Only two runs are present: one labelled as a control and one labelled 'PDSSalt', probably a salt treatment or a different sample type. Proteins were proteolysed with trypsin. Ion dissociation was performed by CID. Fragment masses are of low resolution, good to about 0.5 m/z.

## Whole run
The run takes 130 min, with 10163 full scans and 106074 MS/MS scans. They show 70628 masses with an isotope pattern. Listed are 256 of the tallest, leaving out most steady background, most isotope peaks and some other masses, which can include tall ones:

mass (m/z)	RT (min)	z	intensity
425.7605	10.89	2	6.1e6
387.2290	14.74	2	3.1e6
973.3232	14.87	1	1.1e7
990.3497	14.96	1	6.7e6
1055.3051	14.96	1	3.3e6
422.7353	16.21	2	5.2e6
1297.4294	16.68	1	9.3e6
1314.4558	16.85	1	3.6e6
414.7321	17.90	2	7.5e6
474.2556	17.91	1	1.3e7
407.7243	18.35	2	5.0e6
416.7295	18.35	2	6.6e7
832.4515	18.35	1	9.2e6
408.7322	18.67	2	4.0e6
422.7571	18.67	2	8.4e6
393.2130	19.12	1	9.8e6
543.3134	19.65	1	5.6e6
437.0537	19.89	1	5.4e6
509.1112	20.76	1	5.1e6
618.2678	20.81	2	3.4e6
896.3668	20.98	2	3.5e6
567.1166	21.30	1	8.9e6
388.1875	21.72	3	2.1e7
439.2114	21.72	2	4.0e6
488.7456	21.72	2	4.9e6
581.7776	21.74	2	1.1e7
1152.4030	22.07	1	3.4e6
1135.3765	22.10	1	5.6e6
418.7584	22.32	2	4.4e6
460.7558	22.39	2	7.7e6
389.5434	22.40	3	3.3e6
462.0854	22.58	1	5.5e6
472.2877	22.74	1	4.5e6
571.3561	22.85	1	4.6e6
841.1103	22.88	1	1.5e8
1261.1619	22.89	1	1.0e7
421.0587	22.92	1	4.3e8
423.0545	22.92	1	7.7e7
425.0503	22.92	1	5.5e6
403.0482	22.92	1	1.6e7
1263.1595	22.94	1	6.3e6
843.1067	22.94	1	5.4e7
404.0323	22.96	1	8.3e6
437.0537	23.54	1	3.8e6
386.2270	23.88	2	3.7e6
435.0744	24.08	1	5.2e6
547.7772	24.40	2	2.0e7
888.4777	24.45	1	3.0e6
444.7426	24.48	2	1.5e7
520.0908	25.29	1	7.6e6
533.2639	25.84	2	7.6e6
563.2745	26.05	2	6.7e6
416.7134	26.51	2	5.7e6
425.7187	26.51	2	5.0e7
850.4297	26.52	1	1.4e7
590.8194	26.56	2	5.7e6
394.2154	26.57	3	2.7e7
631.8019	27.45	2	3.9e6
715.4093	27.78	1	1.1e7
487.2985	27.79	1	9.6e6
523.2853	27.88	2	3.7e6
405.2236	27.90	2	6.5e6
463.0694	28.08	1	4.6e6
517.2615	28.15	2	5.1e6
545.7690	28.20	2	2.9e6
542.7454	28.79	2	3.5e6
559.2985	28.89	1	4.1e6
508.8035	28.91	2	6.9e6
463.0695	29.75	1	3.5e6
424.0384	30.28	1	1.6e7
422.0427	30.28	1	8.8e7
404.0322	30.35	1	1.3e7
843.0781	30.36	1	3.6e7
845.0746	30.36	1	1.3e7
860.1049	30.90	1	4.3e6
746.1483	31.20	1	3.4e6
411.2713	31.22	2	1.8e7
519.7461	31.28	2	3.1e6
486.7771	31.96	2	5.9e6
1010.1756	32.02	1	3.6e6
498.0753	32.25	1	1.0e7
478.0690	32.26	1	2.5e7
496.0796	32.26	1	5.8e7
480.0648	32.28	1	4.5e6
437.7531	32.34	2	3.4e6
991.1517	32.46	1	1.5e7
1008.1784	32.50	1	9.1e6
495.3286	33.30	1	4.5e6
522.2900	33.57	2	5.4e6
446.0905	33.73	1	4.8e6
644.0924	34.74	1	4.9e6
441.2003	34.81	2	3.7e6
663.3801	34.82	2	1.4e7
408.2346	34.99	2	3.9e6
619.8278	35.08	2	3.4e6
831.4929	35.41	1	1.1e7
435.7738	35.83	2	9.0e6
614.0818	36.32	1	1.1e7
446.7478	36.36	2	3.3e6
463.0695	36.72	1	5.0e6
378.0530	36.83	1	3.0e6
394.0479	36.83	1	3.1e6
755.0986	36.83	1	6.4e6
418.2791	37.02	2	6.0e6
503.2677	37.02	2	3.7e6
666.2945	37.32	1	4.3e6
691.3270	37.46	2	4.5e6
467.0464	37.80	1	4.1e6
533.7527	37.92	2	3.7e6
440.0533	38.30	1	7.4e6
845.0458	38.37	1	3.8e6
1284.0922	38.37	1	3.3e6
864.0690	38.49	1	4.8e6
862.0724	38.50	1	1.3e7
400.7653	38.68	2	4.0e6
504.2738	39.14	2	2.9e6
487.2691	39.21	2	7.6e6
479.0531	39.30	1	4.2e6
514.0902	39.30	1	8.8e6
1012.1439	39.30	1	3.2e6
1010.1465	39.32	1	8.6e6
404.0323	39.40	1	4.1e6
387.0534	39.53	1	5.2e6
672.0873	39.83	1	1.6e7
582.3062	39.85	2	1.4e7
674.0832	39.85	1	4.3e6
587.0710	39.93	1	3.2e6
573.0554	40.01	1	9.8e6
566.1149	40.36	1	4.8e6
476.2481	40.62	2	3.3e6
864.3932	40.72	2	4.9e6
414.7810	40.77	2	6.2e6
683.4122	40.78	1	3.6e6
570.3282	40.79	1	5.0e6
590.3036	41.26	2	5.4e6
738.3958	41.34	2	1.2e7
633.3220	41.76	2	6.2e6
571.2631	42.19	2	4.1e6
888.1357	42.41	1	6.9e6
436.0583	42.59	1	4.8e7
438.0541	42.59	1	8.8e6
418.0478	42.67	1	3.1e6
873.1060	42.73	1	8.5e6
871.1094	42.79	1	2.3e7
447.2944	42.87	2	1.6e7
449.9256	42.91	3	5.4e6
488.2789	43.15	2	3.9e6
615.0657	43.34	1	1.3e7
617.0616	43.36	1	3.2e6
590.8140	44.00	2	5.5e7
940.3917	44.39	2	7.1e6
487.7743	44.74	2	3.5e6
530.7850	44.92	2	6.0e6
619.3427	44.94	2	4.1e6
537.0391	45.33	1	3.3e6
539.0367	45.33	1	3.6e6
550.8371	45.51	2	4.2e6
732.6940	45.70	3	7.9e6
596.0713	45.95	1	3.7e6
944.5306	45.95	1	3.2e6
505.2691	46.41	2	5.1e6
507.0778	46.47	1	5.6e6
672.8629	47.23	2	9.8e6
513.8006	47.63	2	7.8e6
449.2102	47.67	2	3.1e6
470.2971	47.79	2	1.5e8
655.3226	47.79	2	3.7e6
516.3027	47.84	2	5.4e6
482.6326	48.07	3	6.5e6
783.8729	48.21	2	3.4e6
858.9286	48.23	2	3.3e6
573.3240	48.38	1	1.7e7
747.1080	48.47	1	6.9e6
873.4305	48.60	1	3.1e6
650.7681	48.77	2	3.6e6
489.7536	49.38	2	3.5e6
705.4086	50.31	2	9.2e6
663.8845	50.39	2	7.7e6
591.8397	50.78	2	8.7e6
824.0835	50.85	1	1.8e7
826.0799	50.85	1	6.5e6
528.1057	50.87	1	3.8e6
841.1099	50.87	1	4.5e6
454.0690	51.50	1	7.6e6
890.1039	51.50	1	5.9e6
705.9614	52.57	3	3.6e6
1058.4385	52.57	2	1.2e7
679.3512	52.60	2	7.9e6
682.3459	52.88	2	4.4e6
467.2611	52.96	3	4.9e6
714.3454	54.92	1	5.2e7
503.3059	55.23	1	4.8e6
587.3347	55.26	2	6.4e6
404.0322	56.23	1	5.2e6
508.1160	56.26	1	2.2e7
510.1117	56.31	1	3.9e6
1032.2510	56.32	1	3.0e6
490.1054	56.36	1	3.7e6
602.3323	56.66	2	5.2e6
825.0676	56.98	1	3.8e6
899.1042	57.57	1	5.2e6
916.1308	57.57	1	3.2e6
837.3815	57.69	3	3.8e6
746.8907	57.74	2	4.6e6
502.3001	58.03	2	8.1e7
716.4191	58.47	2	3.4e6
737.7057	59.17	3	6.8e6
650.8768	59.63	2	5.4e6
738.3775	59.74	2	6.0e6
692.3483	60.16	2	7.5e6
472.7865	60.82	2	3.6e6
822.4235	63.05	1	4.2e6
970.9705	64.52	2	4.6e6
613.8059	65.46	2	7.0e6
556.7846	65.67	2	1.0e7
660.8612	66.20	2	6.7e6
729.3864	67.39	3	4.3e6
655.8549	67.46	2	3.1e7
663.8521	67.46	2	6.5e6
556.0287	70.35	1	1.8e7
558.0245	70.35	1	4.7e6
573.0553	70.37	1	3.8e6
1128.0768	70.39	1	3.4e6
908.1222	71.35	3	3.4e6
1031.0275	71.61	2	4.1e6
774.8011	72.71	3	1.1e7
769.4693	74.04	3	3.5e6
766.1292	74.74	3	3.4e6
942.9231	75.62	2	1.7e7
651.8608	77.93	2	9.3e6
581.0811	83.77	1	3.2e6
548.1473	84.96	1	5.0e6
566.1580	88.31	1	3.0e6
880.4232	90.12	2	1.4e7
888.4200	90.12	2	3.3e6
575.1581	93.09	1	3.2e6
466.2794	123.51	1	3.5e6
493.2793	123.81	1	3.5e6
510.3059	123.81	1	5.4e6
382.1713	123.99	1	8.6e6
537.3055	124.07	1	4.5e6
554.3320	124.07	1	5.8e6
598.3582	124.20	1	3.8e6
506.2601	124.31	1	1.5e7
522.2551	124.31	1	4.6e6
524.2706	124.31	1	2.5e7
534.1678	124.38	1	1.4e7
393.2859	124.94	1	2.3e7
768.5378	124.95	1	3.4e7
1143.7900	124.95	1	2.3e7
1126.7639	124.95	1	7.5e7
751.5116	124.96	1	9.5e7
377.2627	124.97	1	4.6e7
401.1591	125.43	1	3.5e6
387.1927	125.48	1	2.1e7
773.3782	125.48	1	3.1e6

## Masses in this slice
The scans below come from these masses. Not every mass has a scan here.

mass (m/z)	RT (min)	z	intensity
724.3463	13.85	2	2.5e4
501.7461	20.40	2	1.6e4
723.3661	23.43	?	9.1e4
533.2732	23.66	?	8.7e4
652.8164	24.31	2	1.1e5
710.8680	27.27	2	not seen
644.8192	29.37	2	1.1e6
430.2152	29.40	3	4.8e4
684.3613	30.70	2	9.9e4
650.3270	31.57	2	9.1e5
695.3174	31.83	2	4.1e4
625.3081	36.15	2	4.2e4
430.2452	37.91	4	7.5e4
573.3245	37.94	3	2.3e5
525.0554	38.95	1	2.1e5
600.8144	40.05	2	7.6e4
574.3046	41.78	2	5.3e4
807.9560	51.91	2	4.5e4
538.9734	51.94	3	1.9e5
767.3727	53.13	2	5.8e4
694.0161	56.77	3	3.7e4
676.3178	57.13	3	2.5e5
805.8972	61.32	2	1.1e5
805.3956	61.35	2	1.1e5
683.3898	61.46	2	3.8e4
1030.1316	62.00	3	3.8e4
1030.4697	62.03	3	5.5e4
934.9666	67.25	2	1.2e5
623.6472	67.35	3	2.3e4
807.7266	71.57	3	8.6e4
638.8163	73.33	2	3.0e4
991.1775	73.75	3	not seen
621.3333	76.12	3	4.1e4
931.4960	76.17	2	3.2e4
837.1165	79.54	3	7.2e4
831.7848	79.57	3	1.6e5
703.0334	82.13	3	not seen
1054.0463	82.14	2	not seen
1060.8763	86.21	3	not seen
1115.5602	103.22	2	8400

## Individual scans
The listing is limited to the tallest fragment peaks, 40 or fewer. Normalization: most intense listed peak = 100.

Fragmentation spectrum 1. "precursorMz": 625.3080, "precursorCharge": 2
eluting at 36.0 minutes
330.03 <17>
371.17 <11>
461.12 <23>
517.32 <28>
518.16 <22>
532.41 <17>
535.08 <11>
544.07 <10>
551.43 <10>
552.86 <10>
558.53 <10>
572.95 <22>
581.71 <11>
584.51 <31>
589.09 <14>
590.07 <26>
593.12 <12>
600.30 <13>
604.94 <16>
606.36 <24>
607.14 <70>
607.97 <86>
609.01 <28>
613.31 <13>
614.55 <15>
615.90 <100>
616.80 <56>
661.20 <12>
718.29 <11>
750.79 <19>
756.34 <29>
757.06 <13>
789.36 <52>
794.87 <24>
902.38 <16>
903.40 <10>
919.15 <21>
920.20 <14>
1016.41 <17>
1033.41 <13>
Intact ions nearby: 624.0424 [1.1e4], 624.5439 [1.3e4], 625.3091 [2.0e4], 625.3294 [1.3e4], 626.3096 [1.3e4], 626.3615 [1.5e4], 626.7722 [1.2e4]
Putative IDs:
1) SEMLQEANISK, probability 0.99
Peak assignments:
615.90,p-H2O++
789.36,y7
517.32,y9++
461.12,b4 or y4
330.03,b3-H2O
1016.41,b9
532.41,y5
902.38,y8
589.09,b5
1033.41,y9
661.20,y6
718.29,b6
581.71,y10++

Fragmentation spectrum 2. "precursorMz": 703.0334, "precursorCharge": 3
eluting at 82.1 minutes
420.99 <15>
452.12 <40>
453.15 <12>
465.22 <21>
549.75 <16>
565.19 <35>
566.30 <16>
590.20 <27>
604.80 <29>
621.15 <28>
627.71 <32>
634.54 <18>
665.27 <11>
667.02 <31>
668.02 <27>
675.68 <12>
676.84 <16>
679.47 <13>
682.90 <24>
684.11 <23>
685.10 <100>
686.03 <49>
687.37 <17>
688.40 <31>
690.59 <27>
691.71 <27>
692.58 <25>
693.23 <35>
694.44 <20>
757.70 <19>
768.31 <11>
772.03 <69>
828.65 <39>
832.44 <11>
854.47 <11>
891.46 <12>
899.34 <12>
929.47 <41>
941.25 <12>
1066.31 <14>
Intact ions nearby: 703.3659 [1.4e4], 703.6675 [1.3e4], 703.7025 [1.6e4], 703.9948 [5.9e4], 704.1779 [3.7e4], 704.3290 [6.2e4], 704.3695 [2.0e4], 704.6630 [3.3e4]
Putative IDs:
1) LQDGIQLMDISSQILYNR, probability 0.60
2) something unlisted, probability 0.40
Peak assignments:
772.03,b14++
452.12,y3
828.65,b15++
565.19,y4
604.80,y10++
566.30,y4 iso1
899.34,b8
453.15,y3 iso1
768.31,b7

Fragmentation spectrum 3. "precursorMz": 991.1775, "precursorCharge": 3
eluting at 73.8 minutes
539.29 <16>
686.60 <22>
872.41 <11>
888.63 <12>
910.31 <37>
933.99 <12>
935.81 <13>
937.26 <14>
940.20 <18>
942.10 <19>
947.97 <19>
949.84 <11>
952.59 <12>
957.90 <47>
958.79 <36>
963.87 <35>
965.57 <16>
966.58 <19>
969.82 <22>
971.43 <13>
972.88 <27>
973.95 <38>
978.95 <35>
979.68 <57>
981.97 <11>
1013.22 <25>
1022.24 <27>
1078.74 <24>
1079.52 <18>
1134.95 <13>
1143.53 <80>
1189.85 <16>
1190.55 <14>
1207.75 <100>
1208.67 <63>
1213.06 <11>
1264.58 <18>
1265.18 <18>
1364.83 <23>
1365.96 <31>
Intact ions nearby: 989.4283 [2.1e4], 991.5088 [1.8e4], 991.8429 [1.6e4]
Putative IDs:
1) ELSNLEELQTLETVESNPDLAEQLKK via the M+1 peak, probability 0.90
Peak assignments:
1207.75,y21++
1143.53,y20++
957.90,y17++
910.31,y24+++
1022.24,y18++
1078.74,y19++
1364.83,y24++
947.97,y25+++
1264.58,y22++
965.57,b17++
539.29,b5-H2O

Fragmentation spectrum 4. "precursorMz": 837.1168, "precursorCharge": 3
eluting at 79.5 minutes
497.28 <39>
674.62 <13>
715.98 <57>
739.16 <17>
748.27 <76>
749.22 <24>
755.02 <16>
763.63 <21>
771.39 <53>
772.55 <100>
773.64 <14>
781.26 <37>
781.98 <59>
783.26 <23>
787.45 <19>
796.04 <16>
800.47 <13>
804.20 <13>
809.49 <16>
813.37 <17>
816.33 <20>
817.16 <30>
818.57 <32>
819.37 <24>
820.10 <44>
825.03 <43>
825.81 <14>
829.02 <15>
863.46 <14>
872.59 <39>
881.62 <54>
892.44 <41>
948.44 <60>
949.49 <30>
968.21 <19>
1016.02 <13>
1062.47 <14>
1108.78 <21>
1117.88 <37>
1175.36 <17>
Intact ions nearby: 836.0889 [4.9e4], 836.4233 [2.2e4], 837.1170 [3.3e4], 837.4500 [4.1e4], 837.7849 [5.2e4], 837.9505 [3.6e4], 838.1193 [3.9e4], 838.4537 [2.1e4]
Putative IDs:
1) FQSVISFRPTLATILSPEVM(+15.99)EK, probability 0.90
Peak assignments:
772.55,b14-H2O++ or y14++
748.27,y6
948.44,y8
881.62,b16++
1117.88,y20++ or b20++
781.26,b14++
949.49,y8 iso1
749.22,y6 iso1
1108.78,b20-H2O++ or y20-H2O++
968.21,y17++
809.49,b7
829.02,b15-H2O++
1062.47,b9
674.62,b12++

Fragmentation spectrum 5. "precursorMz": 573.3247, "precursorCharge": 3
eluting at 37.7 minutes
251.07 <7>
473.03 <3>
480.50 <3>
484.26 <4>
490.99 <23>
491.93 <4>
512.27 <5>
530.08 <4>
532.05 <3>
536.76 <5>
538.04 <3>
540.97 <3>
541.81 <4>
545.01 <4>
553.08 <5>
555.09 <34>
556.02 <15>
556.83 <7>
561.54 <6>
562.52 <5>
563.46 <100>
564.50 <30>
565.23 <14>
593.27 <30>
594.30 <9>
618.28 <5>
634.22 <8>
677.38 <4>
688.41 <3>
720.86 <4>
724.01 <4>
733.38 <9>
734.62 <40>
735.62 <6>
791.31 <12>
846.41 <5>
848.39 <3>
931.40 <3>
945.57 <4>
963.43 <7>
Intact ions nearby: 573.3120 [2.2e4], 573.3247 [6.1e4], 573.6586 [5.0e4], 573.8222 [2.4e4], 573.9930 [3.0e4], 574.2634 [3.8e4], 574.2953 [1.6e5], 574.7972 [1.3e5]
Putative IDs:
1) HIVQDLRPEVPVSTK, probability 0.98
Peak assignments:
563.46,y10++
734.62,y13++
593.27,b5
490.99,b13+++
565.23,a5
791.31,y14++
251.07,b2
545.01,b9++
480.50,b8++
688.41,b6-H2O

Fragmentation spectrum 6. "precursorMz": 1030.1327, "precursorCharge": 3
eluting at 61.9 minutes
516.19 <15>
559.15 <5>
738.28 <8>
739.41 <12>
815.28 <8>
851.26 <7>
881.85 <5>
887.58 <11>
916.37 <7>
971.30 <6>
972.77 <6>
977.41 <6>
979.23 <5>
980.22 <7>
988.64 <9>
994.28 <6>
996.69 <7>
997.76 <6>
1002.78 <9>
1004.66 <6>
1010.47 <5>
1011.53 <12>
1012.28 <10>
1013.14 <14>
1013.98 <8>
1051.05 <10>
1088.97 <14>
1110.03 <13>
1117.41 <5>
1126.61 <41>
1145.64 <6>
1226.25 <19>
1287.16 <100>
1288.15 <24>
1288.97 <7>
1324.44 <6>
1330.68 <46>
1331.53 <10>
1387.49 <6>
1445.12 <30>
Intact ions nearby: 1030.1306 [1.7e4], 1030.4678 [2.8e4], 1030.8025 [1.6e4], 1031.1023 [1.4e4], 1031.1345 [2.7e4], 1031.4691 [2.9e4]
Putative IDs:
1) SLDLSPDAAVEEEEEVEEPEVDEKESGK, probability 0.90
Peak assignments:
1287.16,y23++
1330.68,y24++
1445.12,y26++
516.19,b5
1110.03,y19++
887.58,y24+++
1145.64,y20++
977.41,b18-H2O++
1387.49,y25++
1117.41,y10

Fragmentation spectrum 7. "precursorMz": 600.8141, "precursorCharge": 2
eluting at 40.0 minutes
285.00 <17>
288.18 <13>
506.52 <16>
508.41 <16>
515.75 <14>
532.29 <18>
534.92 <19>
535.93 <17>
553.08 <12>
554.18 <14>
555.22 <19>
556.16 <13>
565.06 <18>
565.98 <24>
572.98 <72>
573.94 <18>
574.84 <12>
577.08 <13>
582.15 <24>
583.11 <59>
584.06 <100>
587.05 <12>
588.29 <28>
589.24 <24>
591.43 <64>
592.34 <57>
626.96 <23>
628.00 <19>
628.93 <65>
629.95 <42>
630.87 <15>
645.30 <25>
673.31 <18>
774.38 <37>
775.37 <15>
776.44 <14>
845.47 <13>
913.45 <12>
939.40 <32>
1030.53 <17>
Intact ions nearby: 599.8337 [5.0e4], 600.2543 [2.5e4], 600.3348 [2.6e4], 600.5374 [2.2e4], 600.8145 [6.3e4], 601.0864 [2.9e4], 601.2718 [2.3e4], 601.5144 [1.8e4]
Putative IDs:
1) VAANAEIEDLR, probability 0.99
Peak assignments:
591.43,p-H2O++
774.38,y6
645.30,y5
532.29,y4
1030.53,y9
775.37,y6 iso1
515.75,y9++
845.47,y7
288.18,y2
913.45,b9

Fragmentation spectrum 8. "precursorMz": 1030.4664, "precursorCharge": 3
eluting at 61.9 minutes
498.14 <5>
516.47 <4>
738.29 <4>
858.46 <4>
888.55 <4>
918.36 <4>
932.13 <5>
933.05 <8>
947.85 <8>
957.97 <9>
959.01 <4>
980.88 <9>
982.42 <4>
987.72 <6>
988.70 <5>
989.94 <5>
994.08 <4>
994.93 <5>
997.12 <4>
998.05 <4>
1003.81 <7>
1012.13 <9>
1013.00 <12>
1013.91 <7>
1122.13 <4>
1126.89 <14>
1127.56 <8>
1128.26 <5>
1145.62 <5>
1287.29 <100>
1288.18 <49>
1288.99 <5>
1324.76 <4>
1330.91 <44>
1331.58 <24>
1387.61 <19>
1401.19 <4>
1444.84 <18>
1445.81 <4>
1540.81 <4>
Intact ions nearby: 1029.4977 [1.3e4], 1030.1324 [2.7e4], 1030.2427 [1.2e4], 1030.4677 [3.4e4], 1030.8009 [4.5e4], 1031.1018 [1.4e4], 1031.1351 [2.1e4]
Putative IDs:
1) SLDLSPDAAVEEEEEVEEPEVDEKESGK via the M+1 peak, probability 0.60
2) something unlisted, probability 0.40
Peak assignments:
1287.29,y23++
1330.91,y24++
1387.61,y25++
1444.84,y26++
1145.62,y20++
516.47,b5

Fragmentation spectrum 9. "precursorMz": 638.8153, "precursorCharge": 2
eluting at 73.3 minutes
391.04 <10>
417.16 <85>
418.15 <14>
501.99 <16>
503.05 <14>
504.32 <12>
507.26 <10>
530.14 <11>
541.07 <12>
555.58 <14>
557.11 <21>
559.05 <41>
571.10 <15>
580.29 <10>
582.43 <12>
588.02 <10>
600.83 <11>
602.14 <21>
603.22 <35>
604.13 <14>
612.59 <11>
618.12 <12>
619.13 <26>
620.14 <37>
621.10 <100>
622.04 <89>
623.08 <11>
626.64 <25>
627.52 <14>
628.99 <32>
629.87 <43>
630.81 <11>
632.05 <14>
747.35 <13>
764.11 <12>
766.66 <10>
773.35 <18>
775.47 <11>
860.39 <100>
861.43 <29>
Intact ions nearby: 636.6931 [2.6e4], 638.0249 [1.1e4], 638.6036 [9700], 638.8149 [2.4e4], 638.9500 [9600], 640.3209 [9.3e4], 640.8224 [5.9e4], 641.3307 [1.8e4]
Putative IDs:
1) GVYAIGDAIPGPM(+15.99), probability 0.55
2) something unlisted, probability 0.45
Peak assignments:
860.39,b9
417.16,y4
629.87,p-H2O++
861.43,b9 iso1
773.35,y8
418.15,y4 iso1
747.35,b8
504.32,b5
530.14,y5
391.04,b4

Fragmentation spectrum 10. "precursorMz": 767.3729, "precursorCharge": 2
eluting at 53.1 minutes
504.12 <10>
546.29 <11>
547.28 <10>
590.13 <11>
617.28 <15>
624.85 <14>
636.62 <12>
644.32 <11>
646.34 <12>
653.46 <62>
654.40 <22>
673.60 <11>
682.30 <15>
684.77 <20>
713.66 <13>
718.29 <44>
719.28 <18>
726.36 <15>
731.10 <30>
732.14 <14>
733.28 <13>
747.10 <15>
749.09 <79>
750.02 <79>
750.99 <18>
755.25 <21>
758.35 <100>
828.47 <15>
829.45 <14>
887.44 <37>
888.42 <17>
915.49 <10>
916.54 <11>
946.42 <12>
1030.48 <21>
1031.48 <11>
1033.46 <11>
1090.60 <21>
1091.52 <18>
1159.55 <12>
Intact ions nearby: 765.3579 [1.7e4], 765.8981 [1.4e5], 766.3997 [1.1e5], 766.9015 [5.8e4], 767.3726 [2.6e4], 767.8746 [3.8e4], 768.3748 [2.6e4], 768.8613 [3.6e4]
Putative IDs:
1) GLDGTGSDITLDDVR, probability 0.99
Peak assignments:
758.35,p-H2O++
718.29,y6
1090.60,y10
1030.48,b11
719.28,y6 iso1
1091.52,y10 iso1
617.28,y5
682.30,y13++
624.85,y12++
946.42,y8
1033.46,y9
1031.48,b11 iso1
504.12,y4

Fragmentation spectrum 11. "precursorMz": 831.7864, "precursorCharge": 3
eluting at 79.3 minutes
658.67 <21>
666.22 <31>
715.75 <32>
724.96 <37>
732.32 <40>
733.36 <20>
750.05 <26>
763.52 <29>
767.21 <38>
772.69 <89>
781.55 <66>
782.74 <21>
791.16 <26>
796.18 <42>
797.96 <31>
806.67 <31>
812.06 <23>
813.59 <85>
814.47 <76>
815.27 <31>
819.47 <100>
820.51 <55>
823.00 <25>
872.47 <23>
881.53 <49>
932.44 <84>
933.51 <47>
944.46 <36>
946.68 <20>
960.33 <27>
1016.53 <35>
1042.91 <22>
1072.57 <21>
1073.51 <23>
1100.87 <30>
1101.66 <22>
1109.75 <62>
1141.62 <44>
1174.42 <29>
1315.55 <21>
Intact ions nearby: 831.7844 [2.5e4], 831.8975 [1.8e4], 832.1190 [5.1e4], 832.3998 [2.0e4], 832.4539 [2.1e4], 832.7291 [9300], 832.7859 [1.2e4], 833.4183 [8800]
Compared with scan 4, the neutral mass is about 15.99 Da lighter. Recurring here: scan 4's b14++ and b16++. Moved by the same mass, divided by the ion's charge: that scan's y6 to 732.32, y8 to 932.44, y17++ to 960.33.
Putative IDs:
1) FQSVISFRPTLATILSPEVMEK, probability 0.90
Peak assignments:
819.47,y7
932.44,y8
781.55,b14++
1109.75,y20++ or b20++
820.51,y7 iso1
881.53,b16++
933.51,y8 iso1
732.32,y6
724.96,b13++
1016.53,y18++
666.22,y12++
1174.42,b21++
960.33,y17++
872.47,b16-H2O++
733.36,y6 iso1

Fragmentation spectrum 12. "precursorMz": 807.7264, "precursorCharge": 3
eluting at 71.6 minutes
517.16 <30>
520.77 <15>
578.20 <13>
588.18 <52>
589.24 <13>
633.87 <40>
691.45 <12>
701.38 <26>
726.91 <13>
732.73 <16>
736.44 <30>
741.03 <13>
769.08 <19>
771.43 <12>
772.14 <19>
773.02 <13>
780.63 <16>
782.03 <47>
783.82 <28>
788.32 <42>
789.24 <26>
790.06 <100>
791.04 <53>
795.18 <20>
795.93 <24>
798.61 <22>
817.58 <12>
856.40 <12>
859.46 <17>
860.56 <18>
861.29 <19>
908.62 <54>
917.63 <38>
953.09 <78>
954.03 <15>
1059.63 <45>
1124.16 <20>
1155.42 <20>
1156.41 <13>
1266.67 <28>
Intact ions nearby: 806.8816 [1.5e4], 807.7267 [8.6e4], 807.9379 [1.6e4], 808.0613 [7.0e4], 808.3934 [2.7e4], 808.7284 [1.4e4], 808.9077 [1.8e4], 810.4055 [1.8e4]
Putative IDs:
1) DRPSAEEALADPYFASLANVER, probability 0.99
Peak assignments:
953.09,b18++
588.18,y5
782.03,b14++
1059.63,b20++
788.32,y7
633.87,y11++
917.63,b17++
517.16,y4
1266.67,y11
783.82,y14++
789.24,y7 iso1
701.38,y6
1155.42,b11
1124.16,b21++
861.29,b16++
859.46,y8
520.77,b10++
1156.41,b11 iso1
589.24,y5 iso1
578.20,b11++
726.91,y13++
817.58,b15++
856.40,b8
691.45,y12++

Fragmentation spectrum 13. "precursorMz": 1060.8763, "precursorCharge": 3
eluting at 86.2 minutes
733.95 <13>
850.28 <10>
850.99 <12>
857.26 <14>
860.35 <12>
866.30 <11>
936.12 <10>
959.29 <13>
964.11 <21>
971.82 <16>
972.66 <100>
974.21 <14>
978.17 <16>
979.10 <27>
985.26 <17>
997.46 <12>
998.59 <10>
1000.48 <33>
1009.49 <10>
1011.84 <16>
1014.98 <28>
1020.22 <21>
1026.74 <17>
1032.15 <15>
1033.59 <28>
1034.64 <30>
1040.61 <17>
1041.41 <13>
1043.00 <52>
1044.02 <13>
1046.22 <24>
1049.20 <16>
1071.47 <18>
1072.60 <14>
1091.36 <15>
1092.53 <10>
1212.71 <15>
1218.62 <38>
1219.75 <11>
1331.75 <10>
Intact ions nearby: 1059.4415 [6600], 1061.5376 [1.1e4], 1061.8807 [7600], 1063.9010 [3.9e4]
Putative IDs:
1) VETQINAQLTDSYNGLTIFAPTDAAIDGLK via the M+1 peak, probability 0.60
2) something unlisted, probability 0.40
Peak assignments:
972.66,b18-H2O++
1218.62,y12
1000.48,y10
1046.22,b19-H2O++
1071.47,y11
1212.71,y23++
1072.60,y11 iso1
997.46,b9
1219.75,y12 iso1
1331.75,y13

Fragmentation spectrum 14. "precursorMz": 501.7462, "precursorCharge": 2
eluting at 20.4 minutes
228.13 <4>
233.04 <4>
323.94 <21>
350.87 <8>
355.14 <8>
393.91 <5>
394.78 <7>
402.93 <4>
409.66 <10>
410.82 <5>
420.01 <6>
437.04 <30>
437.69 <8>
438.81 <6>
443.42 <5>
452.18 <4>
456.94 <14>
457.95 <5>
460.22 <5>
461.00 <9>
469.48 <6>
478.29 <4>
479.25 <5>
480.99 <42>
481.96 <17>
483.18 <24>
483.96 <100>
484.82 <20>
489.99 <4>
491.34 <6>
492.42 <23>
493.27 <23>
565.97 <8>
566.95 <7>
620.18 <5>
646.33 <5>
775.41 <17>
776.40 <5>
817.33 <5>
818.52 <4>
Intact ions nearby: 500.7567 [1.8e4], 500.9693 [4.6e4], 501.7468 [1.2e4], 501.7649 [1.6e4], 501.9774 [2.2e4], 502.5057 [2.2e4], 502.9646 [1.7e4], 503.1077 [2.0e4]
Putative IDs:
1) GQEVAEDVR, probability 0.45
2) AGVVEGGEER, probability 0.10
3) something unlisted, probability 0.45
Peak assignments, assuming the first:
409.66,y7++
817.33,y7

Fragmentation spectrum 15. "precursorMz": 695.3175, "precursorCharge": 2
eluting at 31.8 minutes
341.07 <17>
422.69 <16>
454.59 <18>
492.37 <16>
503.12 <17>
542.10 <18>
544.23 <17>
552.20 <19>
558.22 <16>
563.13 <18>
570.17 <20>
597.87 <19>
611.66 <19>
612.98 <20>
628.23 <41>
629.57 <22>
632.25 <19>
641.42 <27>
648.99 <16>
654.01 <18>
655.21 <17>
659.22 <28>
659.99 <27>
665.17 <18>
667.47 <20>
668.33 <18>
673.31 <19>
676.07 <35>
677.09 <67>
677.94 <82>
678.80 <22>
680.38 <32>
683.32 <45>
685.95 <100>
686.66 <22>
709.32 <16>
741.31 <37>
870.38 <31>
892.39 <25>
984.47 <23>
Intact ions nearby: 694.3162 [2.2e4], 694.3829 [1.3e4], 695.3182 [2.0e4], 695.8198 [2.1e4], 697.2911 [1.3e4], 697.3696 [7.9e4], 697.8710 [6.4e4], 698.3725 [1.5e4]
Putative IDs:
1) YGGGANELSSGYSK, probability 0.90
Peak assignments:
685.95,p-H2O++
628.23,y6
741.31,y7
870.38,y8
984.47,y9
632.25,b7-NH3
503.12,b6-NH3

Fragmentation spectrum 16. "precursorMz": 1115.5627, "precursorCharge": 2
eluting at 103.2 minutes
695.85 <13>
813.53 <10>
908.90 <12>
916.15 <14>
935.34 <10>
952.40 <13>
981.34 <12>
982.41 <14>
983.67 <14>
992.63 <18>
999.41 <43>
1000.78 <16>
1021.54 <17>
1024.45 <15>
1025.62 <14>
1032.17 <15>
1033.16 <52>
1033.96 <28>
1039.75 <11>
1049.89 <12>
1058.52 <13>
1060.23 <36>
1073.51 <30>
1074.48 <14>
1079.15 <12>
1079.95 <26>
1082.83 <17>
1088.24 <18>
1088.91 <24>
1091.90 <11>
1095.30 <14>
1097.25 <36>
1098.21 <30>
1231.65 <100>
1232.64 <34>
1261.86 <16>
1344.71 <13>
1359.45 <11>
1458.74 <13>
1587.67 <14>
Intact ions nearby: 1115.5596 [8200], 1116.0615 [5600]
Putative IDs:
1) N(+0.98)EAVDLENIPIEEVFEQLK, probability 0.55
2) something unlisted, probability 0.45
Peak assignments:
1231.65,y10
999.41,b9
1232.64,y10 iso1
1021.54,y8
982.41,b9-NH3
1587.67,y13
1458.74,y12
1344.71,y11
981.34,b9-H2O

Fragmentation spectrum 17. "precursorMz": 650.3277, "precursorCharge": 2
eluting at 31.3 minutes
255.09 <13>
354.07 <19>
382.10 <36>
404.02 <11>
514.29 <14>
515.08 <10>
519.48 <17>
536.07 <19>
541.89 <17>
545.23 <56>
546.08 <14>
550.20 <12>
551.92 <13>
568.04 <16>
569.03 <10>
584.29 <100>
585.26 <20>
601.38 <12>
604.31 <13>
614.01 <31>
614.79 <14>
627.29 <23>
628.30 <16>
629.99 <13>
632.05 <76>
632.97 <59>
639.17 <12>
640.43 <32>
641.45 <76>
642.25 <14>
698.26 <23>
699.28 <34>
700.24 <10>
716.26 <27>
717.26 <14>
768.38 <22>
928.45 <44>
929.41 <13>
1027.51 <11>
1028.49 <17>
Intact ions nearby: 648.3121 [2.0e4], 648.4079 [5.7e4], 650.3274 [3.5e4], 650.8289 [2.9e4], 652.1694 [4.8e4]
Putative IDs:
1) NGTVC(+57.02)LAPTNPR, probability 0.90
Peak assignments:
584.29,y5
641.45,p-H2O++
928.45,y8
699.28,b7-NH3
716.26,b7
698.26,b7-H2O
627.29,b6-H2O
768.38,y7
585.26,y5 iso1
354.07,b4-H2O
1028.49,b10
514.29,b5-H2O or y9++
717.26,b7 iso1
929.41,y8 iso1
255.09,b3-H2O or y2-NH3
1027.51,y9
700.24,b7-NH3 iso1

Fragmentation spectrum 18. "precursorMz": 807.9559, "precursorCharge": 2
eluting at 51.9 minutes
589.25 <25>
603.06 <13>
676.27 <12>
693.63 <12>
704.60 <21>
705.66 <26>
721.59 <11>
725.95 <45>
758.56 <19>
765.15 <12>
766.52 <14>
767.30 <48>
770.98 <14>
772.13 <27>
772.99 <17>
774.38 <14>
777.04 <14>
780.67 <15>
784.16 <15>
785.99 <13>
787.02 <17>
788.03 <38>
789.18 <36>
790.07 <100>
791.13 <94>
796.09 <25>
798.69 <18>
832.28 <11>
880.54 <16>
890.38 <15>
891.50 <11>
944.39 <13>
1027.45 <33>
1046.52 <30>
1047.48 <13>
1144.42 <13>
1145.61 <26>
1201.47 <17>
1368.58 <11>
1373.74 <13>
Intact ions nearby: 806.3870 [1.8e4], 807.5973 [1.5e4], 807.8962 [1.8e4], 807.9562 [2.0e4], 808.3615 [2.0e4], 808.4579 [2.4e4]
Putative IDs:
1) LKDIVGVADTSLEVR, probability 0.99
Peak assignments:
1046.52,y10
1145.61,y11
704.60,y6
890.38,y8
1047.48,y10 iso1
1373.74,y13
891.50,y8 iso1

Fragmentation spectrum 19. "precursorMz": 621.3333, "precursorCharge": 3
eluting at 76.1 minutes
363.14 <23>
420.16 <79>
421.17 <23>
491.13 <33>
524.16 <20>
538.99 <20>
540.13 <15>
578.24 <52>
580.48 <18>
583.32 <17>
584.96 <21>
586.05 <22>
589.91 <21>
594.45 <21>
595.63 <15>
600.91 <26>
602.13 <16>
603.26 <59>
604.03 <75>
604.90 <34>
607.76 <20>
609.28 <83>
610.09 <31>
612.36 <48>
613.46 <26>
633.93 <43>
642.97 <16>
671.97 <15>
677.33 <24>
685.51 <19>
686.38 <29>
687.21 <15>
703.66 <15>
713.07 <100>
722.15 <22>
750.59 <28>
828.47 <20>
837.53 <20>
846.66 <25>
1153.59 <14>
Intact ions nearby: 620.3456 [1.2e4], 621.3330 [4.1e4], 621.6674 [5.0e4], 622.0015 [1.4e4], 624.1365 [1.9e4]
Putative IDs:
1) AVSLLEAIDTASLSAGSTR, probability 0.90
Peak assignments:
713.07,b15-H2O++
420.16,y4
578.24,y6
633.93,b13-H2O++
491.13,y5
686.38,b14++
750.59,b16++
846.66,y17++
677.33,b14-H2O++
421.17,y4 iso1
363.14,y3
722.15,b15++
589.91,y12++
837.53,y17-H2O++
524.16,y11-H2O++
642.97,b13++
1153.59,b12-H2O

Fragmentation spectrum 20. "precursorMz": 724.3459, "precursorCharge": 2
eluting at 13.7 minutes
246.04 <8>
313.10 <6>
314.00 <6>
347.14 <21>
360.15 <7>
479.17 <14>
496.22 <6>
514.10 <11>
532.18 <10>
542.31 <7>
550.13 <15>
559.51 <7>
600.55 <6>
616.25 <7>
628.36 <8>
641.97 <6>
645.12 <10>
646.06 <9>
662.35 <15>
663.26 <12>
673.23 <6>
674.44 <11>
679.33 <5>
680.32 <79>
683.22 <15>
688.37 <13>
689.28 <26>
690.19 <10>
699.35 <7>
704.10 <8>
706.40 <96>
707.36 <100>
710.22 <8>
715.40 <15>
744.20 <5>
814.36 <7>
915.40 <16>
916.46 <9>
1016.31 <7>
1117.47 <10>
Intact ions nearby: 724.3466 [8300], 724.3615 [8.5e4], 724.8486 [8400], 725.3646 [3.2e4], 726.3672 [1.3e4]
Putative IDs:
1) AGTTTTGGGAGGAAQGGR, probability 0.90
Peak assignments:
689.28,y17++
915.40,y12
715.40,p-H2O++
1117.47,y14
916.46,y12 iso1
704.10,b9
542.31,y6-NH3
1016.31,y13
616.25,y7
814.36,b11-H2O
673.23,y8
313.10,b4-H2O
744.20,y9

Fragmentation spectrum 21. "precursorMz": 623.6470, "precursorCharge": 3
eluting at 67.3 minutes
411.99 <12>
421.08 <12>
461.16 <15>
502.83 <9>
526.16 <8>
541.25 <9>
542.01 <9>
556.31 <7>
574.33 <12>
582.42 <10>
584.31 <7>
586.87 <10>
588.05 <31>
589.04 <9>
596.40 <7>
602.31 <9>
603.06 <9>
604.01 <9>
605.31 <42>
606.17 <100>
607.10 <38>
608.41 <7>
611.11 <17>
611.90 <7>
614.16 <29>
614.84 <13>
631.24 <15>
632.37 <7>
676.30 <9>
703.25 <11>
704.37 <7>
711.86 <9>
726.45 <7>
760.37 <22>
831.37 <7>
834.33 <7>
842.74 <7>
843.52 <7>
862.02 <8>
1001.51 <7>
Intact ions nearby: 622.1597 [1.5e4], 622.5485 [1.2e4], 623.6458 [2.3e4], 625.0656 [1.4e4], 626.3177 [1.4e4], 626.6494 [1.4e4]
Putative IDs:
1) LAYVALDYEQELENAK, probability 0.99
Peak assignments:
760.37,b13-H2O++
461.16,y4
631.24,b6
574.33,y5
703.25,y6
711.86,y12++
676.30,y11++
862.02,b15++
842.74,y14++
632.37,b6 iso1
704.37,y6 iso1
831.37,y7
556.31,y5-H2O

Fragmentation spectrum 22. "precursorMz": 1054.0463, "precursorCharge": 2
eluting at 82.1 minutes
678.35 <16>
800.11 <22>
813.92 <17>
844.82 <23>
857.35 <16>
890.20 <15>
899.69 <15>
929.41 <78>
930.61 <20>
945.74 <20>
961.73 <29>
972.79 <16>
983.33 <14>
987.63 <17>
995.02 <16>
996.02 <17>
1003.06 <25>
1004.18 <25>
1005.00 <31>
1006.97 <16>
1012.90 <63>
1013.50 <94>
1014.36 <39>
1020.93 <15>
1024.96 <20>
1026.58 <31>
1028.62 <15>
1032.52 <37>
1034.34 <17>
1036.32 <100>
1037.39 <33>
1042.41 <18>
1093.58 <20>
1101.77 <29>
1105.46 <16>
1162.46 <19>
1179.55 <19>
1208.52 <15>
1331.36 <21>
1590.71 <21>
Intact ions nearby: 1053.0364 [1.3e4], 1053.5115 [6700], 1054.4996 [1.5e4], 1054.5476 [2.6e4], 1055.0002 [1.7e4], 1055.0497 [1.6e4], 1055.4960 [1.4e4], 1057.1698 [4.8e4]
Putative IDs:
1) LQDGIQLMDISSQILYNR, probability 0.60
2) something unlisted, probability 0.40
Peak assignments:
1093.58,y9
678.35,y5
1208.52,y10
899.69,b8

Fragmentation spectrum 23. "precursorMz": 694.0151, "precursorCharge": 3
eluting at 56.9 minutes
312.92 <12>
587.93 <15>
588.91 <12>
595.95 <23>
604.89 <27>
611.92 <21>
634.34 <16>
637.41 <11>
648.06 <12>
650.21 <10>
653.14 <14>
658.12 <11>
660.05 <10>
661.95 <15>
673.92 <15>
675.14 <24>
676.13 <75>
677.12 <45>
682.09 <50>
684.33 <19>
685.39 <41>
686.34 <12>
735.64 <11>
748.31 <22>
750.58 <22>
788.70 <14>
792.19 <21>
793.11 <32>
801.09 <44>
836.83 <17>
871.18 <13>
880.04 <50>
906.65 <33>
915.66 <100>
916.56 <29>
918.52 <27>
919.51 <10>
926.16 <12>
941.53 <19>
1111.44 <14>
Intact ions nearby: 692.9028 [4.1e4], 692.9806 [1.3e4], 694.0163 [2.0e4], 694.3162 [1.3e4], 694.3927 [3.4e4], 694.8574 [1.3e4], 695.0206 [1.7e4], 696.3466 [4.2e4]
Putative IDs:
1) SYASATPNLEHSFSSIQLK, probability 0.90
Peak assignments:
915.66,y17++
880.04,y16++
801.09,y14++
675.14,y6
750.58,y13++
792.19,b8
836.83,y15++
587.93,y5 or y10++
658.12,y6-NH3
660.05,b7-H2O

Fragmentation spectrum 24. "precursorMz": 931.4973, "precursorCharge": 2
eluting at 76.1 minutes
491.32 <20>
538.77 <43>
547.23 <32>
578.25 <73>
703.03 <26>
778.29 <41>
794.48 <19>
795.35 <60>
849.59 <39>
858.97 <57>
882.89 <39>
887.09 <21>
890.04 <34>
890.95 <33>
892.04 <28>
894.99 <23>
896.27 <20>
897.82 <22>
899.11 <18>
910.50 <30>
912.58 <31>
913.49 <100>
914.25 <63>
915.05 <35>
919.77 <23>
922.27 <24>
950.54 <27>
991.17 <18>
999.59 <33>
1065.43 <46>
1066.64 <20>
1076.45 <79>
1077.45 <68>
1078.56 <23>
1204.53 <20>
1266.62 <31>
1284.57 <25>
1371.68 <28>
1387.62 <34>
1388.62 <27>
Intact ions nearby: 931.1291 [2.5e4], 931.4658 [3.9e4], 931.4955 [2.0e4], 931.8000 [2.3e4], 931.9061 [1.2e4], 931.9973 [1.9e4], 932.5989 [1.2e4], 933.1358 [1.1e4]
Putative IDs:
1) AVSLLEAIDTASLSAGSTR, probability 0.90
Peak assignments:
578.25,y6
1065.43,y11
778.29,y8
849.59,y9
1266.62,b13-H2O
912.58,b9
1371.68,b14
950.54,y10
1284.57,b13
922.27,p-H2O++
887.09,y18-H2O++
491.32,y5
896.27,y18++

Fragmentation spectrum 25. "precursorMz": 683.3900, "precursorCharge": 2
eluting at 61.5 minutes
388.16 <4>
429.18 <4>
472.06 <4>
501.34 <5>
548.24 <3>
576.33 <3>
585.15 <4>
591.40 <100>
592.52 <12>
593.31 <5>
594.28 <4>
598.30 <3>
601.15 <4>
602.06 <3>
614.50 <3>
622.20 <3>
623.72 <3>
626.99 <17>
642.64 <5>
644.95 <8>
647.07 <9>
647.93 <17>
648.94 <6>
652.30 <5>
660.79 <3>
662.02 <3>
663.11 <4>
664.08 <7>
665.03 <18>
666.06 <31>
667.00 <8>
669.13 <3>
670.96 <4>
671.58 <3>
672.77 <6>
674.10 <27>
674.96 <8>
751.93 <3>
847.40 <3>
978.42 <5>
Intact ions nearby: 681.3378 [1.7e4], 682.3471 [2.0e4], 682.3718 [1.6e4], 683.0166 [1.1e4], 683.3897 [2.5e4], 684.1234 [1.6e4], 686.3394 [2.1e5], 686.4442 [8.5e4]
Putative IDs:
1) (+42.01)-AAPPSQASLLLQK, probability 0.99
Peak assignments:
591.40,y11++
674.10,p-H2O++
665.03,b7
626.99,y12++
647.07,b7-H2O
978.42,b10
501.34,y4
388.16,y3
614.50,y5
576.33,b6-H2O
847.40,b9-H2O

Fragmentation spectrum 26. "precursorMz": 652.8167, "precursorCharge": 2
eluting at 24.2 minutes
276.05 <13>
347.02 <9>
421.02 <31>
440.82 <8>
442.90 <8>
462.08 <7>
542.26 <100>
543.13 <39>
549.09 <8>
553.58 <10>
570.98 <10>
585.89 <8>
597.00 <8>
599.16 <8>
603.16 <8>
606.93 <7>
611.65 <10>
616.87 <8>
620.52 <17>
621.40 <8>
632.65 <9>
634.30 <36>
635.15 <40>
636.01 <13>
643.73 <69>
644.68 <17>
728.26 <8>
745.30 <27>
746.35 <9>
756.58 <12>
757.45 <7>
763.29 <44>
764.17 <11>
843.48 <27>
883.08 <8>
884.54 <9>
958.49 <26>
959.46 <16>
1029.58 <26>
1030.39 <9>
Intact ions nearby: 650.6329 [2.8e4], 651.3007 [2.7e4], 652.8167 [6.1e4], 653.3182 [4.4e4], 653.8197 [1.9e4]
Putative IDs:
1) M(+15.99)QADSTLPAAQR, probability 0.90
Peak assignments:
542.26,y5
643.73,p-H2O++
763.29,b7
543.13,y5 iso1
843.48,y8
745.30,b7-H2O
1029.58,y10
958.49,y9
959.46,y9 iso1
276.05,b2
756.58,y7
764.17,b7 iso1
1030.39,y10 iso1
746.35,b7-H2O iso1
347.02,b3
549.09,b5
757.45,y7 iso1
462.08,b4

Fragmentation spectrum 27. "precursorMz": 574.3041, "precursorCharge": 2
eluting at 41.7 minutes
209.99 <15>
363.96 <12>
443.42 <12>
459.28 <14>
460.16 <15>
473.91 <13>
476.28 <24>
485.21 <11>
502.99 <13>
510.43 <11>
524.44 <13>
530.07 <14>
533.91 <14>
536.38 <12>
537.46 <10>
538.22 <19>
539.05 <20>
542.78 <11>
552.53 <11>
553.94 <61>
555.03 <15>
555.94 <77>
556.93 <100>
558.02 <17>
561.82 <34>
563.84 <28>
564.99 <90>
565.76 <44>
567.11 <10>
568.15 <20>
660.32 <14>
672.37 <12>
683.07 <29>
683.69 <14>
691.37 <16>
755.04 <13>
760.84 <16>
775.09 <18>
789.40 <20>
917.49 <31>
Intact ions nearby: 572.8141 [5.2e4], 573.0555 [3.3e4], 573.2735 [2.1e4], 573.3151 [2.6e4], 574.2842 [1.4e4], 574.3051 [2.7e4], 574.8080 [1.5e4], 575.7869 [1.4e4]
Putative IDs:
1) MVQEALELSK, probability 0.90
Peak assignments:
564.99,p-H2O++
917.49,y8
476.28,y4
789.40,y7
460.16,a4
660.32,y6
459.28,y4-NH3 or y8++
672.37,b6

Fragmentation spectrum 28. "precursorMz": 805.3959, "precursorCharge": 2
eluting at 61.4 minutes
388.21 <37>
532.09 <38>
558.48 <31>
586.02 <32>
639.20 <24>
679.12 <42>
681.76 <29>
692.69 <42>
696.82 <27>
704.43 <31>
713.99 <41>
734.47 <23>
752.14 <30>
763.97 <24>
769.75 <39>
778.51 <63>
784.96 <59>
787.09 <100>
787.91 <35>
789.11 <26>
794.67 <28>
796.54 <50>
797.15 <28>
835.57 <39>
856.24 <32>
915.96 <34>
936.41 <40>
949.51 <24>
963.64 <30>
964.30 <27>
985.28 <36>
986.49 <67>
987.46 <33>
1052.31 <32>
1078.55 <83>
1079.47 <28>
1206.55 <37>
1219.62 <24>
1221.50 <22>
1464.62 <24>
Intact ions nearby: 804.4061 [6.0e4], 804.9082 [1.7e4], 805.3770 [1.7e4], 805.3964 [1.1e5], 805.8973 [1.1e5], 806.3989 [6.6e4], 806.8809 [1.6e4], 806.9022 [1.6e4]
Putative IDs:
1) AFNAQDEEFGIAGLK, probability 0.99
Peak assignments:
1078.55,y10
796.54,p-H2O++
769.75,y14++
532.09,b5
388.21,y4
1206.55,y11
1052.31,b9
558.48,y6
963.64,y9
1079.47,y10 iso1
797.15,p-NH3++
696.82,y13++
639.20,y12++

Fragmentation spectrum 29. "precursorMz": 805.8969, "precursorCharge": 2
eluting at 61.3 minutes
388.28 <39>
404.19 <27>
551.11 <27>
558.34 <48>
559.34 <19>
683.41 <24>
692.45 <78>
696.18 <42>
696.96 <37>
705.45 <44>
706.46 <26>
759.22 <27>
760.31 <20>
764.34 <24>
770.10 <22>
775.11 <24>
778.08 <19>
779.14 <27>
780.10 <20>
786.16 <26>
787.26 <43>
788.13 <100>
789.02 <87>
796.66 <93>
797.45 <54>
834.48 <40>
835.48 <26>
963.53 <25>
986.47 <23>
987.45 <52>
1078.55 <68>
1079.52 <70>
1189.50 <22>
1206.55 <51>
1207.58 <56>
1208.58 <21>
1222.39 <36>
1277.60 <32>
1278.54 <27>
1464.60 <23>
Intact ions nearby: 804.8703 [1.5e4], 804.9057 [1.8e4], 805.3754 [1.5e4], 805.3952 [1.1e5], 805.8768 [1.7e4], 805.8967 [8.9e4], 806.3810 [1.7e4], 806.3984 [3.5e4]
Putative IDs:
1) AFNAQDEEFGIAGLK via the M+1 peak, probability 0.99
Peak assignments:
796.66,p-H2O++
1078.55,y10
1206.55,y11
558.34,y6
705.45,y7
834.48,y8
388.28,y4
1222.39,b11
1277.60,y12
1278.54,y12 iso1
759.22,b7-NH3
404.19,b4
835.48,y8 iso1
706.46,y7 iso1
963.53,y9
770.10,y14++
1189.50,y11-NH3
559.34,y6 iso1

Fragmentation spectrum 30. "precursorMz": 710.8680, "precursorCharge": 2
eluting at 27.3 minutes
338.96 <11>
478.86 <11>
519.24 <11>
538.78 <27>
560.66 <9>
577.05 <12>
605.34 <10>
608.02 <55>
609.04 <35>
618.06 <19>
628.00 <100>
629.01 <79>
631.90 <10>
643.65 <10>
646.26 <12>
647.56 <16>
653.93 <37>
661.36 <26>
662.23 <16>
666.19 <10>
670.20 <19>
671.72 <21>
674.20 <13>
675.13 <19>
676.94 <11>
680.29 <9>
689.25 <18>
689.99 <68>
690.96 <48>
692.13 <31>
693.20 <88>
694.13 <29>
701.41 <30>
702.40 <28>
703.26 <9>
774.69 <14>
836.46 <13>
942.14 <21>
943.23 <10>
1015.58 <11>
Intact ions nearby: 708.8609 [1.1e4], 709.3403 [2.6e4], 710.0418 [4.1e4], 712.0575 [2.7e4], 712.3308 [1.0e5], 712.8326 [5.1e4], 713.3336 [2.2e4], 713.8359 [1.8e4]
Putative IDs:
1) NPGHIQAALTENR, probability 0.99
Peak assignments:
653.93,y12++
701.41,b7-NH3
577.05,y10++
519.24,y4 or b5
1015.58,y9
605.34,y11++

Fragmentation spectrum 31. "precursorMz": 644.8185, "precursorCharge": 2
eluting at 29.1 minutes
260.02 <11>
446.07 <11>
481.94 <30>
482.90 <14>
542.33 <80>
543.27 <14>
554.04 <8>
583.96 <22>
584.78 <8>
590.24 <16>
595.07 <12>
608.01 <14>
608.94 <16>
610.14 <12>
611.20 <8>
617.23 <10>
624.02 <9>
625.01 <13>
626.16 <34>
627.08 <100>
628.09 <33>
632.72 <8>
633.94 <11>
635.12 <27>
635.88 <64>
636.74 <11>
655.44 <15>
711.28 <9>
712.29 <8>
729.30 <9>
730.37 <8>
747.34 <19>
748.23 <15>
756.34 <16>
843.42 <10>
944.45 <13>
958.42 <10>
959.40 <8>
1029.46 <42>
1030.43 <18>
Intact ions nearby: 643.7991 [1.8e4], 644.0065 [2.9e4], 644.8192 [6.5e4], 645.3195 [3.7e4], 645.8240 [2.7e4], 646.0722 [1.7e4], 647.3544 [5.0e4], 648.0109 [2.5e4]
Against scan 26, the neutral mass is about 16.00 Da lighter. The peaks in common include that scan's y5, y7, y8, y9 and y10. Moved by the same mass: scan 26's b2 to 260.02, b4 to 446.07, b7 to 747.34.
Putative IDs:
1) MQADSTLPAAQR, probability 0.99
Peak assignments:
542.33,y5
635.88,p-H2O++
1029.46,y10
747.34,b7
1030.43,y10 iso1
756.34,y7
655.44,y6
543.27,y5 iso1
260.02,b2
446.07,b4
958.42,y9
843.42,y8
617.23,b6-NH3
729.30,b7-H2O
959.40,y9 iso1

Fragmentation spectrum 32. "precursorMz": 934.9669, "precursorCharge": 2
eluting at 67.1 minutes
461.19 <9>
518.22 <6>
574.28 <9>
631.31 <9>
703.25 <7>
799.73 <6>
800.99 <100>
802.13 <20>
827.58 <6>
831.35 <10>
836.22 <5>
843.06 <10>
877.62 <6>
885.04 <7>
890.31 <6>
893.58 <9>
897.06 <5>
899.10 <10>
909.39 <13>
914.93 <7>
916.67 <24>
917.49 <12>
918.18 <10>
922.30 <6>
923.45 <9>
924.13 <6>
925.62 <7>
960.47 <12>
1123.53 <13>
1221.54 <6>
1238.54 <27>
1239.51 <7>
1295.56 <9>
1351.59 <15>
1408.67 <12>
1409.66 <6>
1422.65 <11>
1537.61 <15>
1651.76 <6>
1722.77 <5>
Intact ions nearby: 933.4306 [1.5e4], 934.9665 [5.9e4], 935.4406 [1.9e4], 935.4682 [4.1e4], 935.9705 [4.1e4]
Same neutral mass as scan 21, in a different charge state and at about the same time. Shared peaks include scan 21's b6, y4, y5, y6, y7 and y14++.
Putative IDs:
1) LAYVALDYEQELENAK, probability 0.99
Peak assignments:
1238.54,y10
1537.61,b13
1351.59,y11
1123.53,y9
909.39,b8
1408.67,b12
960.47,y8
1422.65,y12
831.35,y7
843.06,y14++
631.31,b6
574.28,y5
1295.56,b11
461.19,y4
703.25,y6
1239.51,y10 iso1
518.22,b5
1409.66,b12 iso1
1221.54,y10-NH3
1651.76,b14
1722.77,b15

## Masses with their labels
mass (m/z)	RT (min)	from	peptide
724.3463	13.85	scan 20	AGTTTTGGGAGGAAQGGR
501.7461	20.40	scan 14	GQEVAEDVR (only a guess)
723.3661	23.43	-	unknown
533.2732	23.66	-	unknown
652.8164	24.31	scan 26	M(+15.99)QADSTLPAAQR
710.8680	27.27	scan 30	NPGHIQAALTENR
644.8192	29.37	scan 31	MQADSTLPAAQR
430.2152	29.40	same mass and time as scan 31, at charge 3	MQADSTLPAAQR
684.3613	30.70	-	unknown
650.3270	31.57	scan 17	NGTVC(+57.02)LAPTNPR
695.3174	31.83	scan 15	YGGGANELSSGYSK
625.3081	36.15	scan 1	SEMLQEANISK
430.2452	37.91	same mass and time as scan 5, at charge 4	HIVQDLRPEVPVSTK
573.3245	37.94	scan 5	HIVQDLRPEVPVSTK
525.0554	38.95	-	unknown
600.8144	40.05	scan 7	VAANAEIEDLR
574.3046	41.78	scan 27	MVQEALELSK
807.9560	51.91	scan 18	LKDIVGVADTSLEVR
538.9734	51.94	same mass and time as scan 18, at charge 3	LKDIVGVADTSLEVR
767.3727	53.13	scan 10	GLDGTGSDITLDDVR
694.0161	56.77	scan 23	SYASATPNLEHSFSSIQLK
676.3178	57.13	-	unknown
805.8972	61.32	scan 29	AFNAQDEEFGIAGLK via the M+1 peak
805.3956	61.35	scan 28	AFNAQDEEFGIAGLK
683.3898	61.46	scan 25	(+42.01)-AAPPSQASLLLQK
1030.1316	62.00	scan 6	SLDLSPDAAVEEEEEVEEPEVDEKESGK
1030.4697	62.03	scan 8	SLDLSPDAAVEEEEEVEEPEVDEKESGK via the M+1 peak (uncertain)
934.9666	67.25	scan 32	LAYVALDYEQELENAK
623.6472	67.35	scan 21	LAYVALDYEQELENAK
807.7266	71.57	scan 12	DRPSAEEALADPYFASLANVER
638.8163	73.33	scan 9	GVYAIGDAIPGPM(+15.99) (uncertain)
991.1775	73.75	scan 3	ELSNLEELQTLETVESNPDLAEQLKK via the M+1 peak
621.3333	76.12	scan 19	AVSLLEAIDTASLSAGSTR
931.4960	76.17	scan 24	AVSLLEAIDTASLSAGSTR
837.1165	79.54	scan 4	FQSVISFRPTLATILSPEVM(+15.99)EK
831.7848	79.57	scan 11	FQSVISFRPTLATILSPEVMEK
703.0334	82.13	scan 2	LQDGIQLMDISSQILYNR (uncertain)
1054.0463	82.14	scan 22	LQDGIQLMDISSQILYNR (uncertain)
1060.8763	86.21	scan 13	VETQINAQLTDSYNGLTIFAPTDAAIDGLK via the M+1 peak (uncertain)
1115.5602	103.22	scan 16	N(+0.98)EAVDLENIPIEEVFEQLK (uncertain)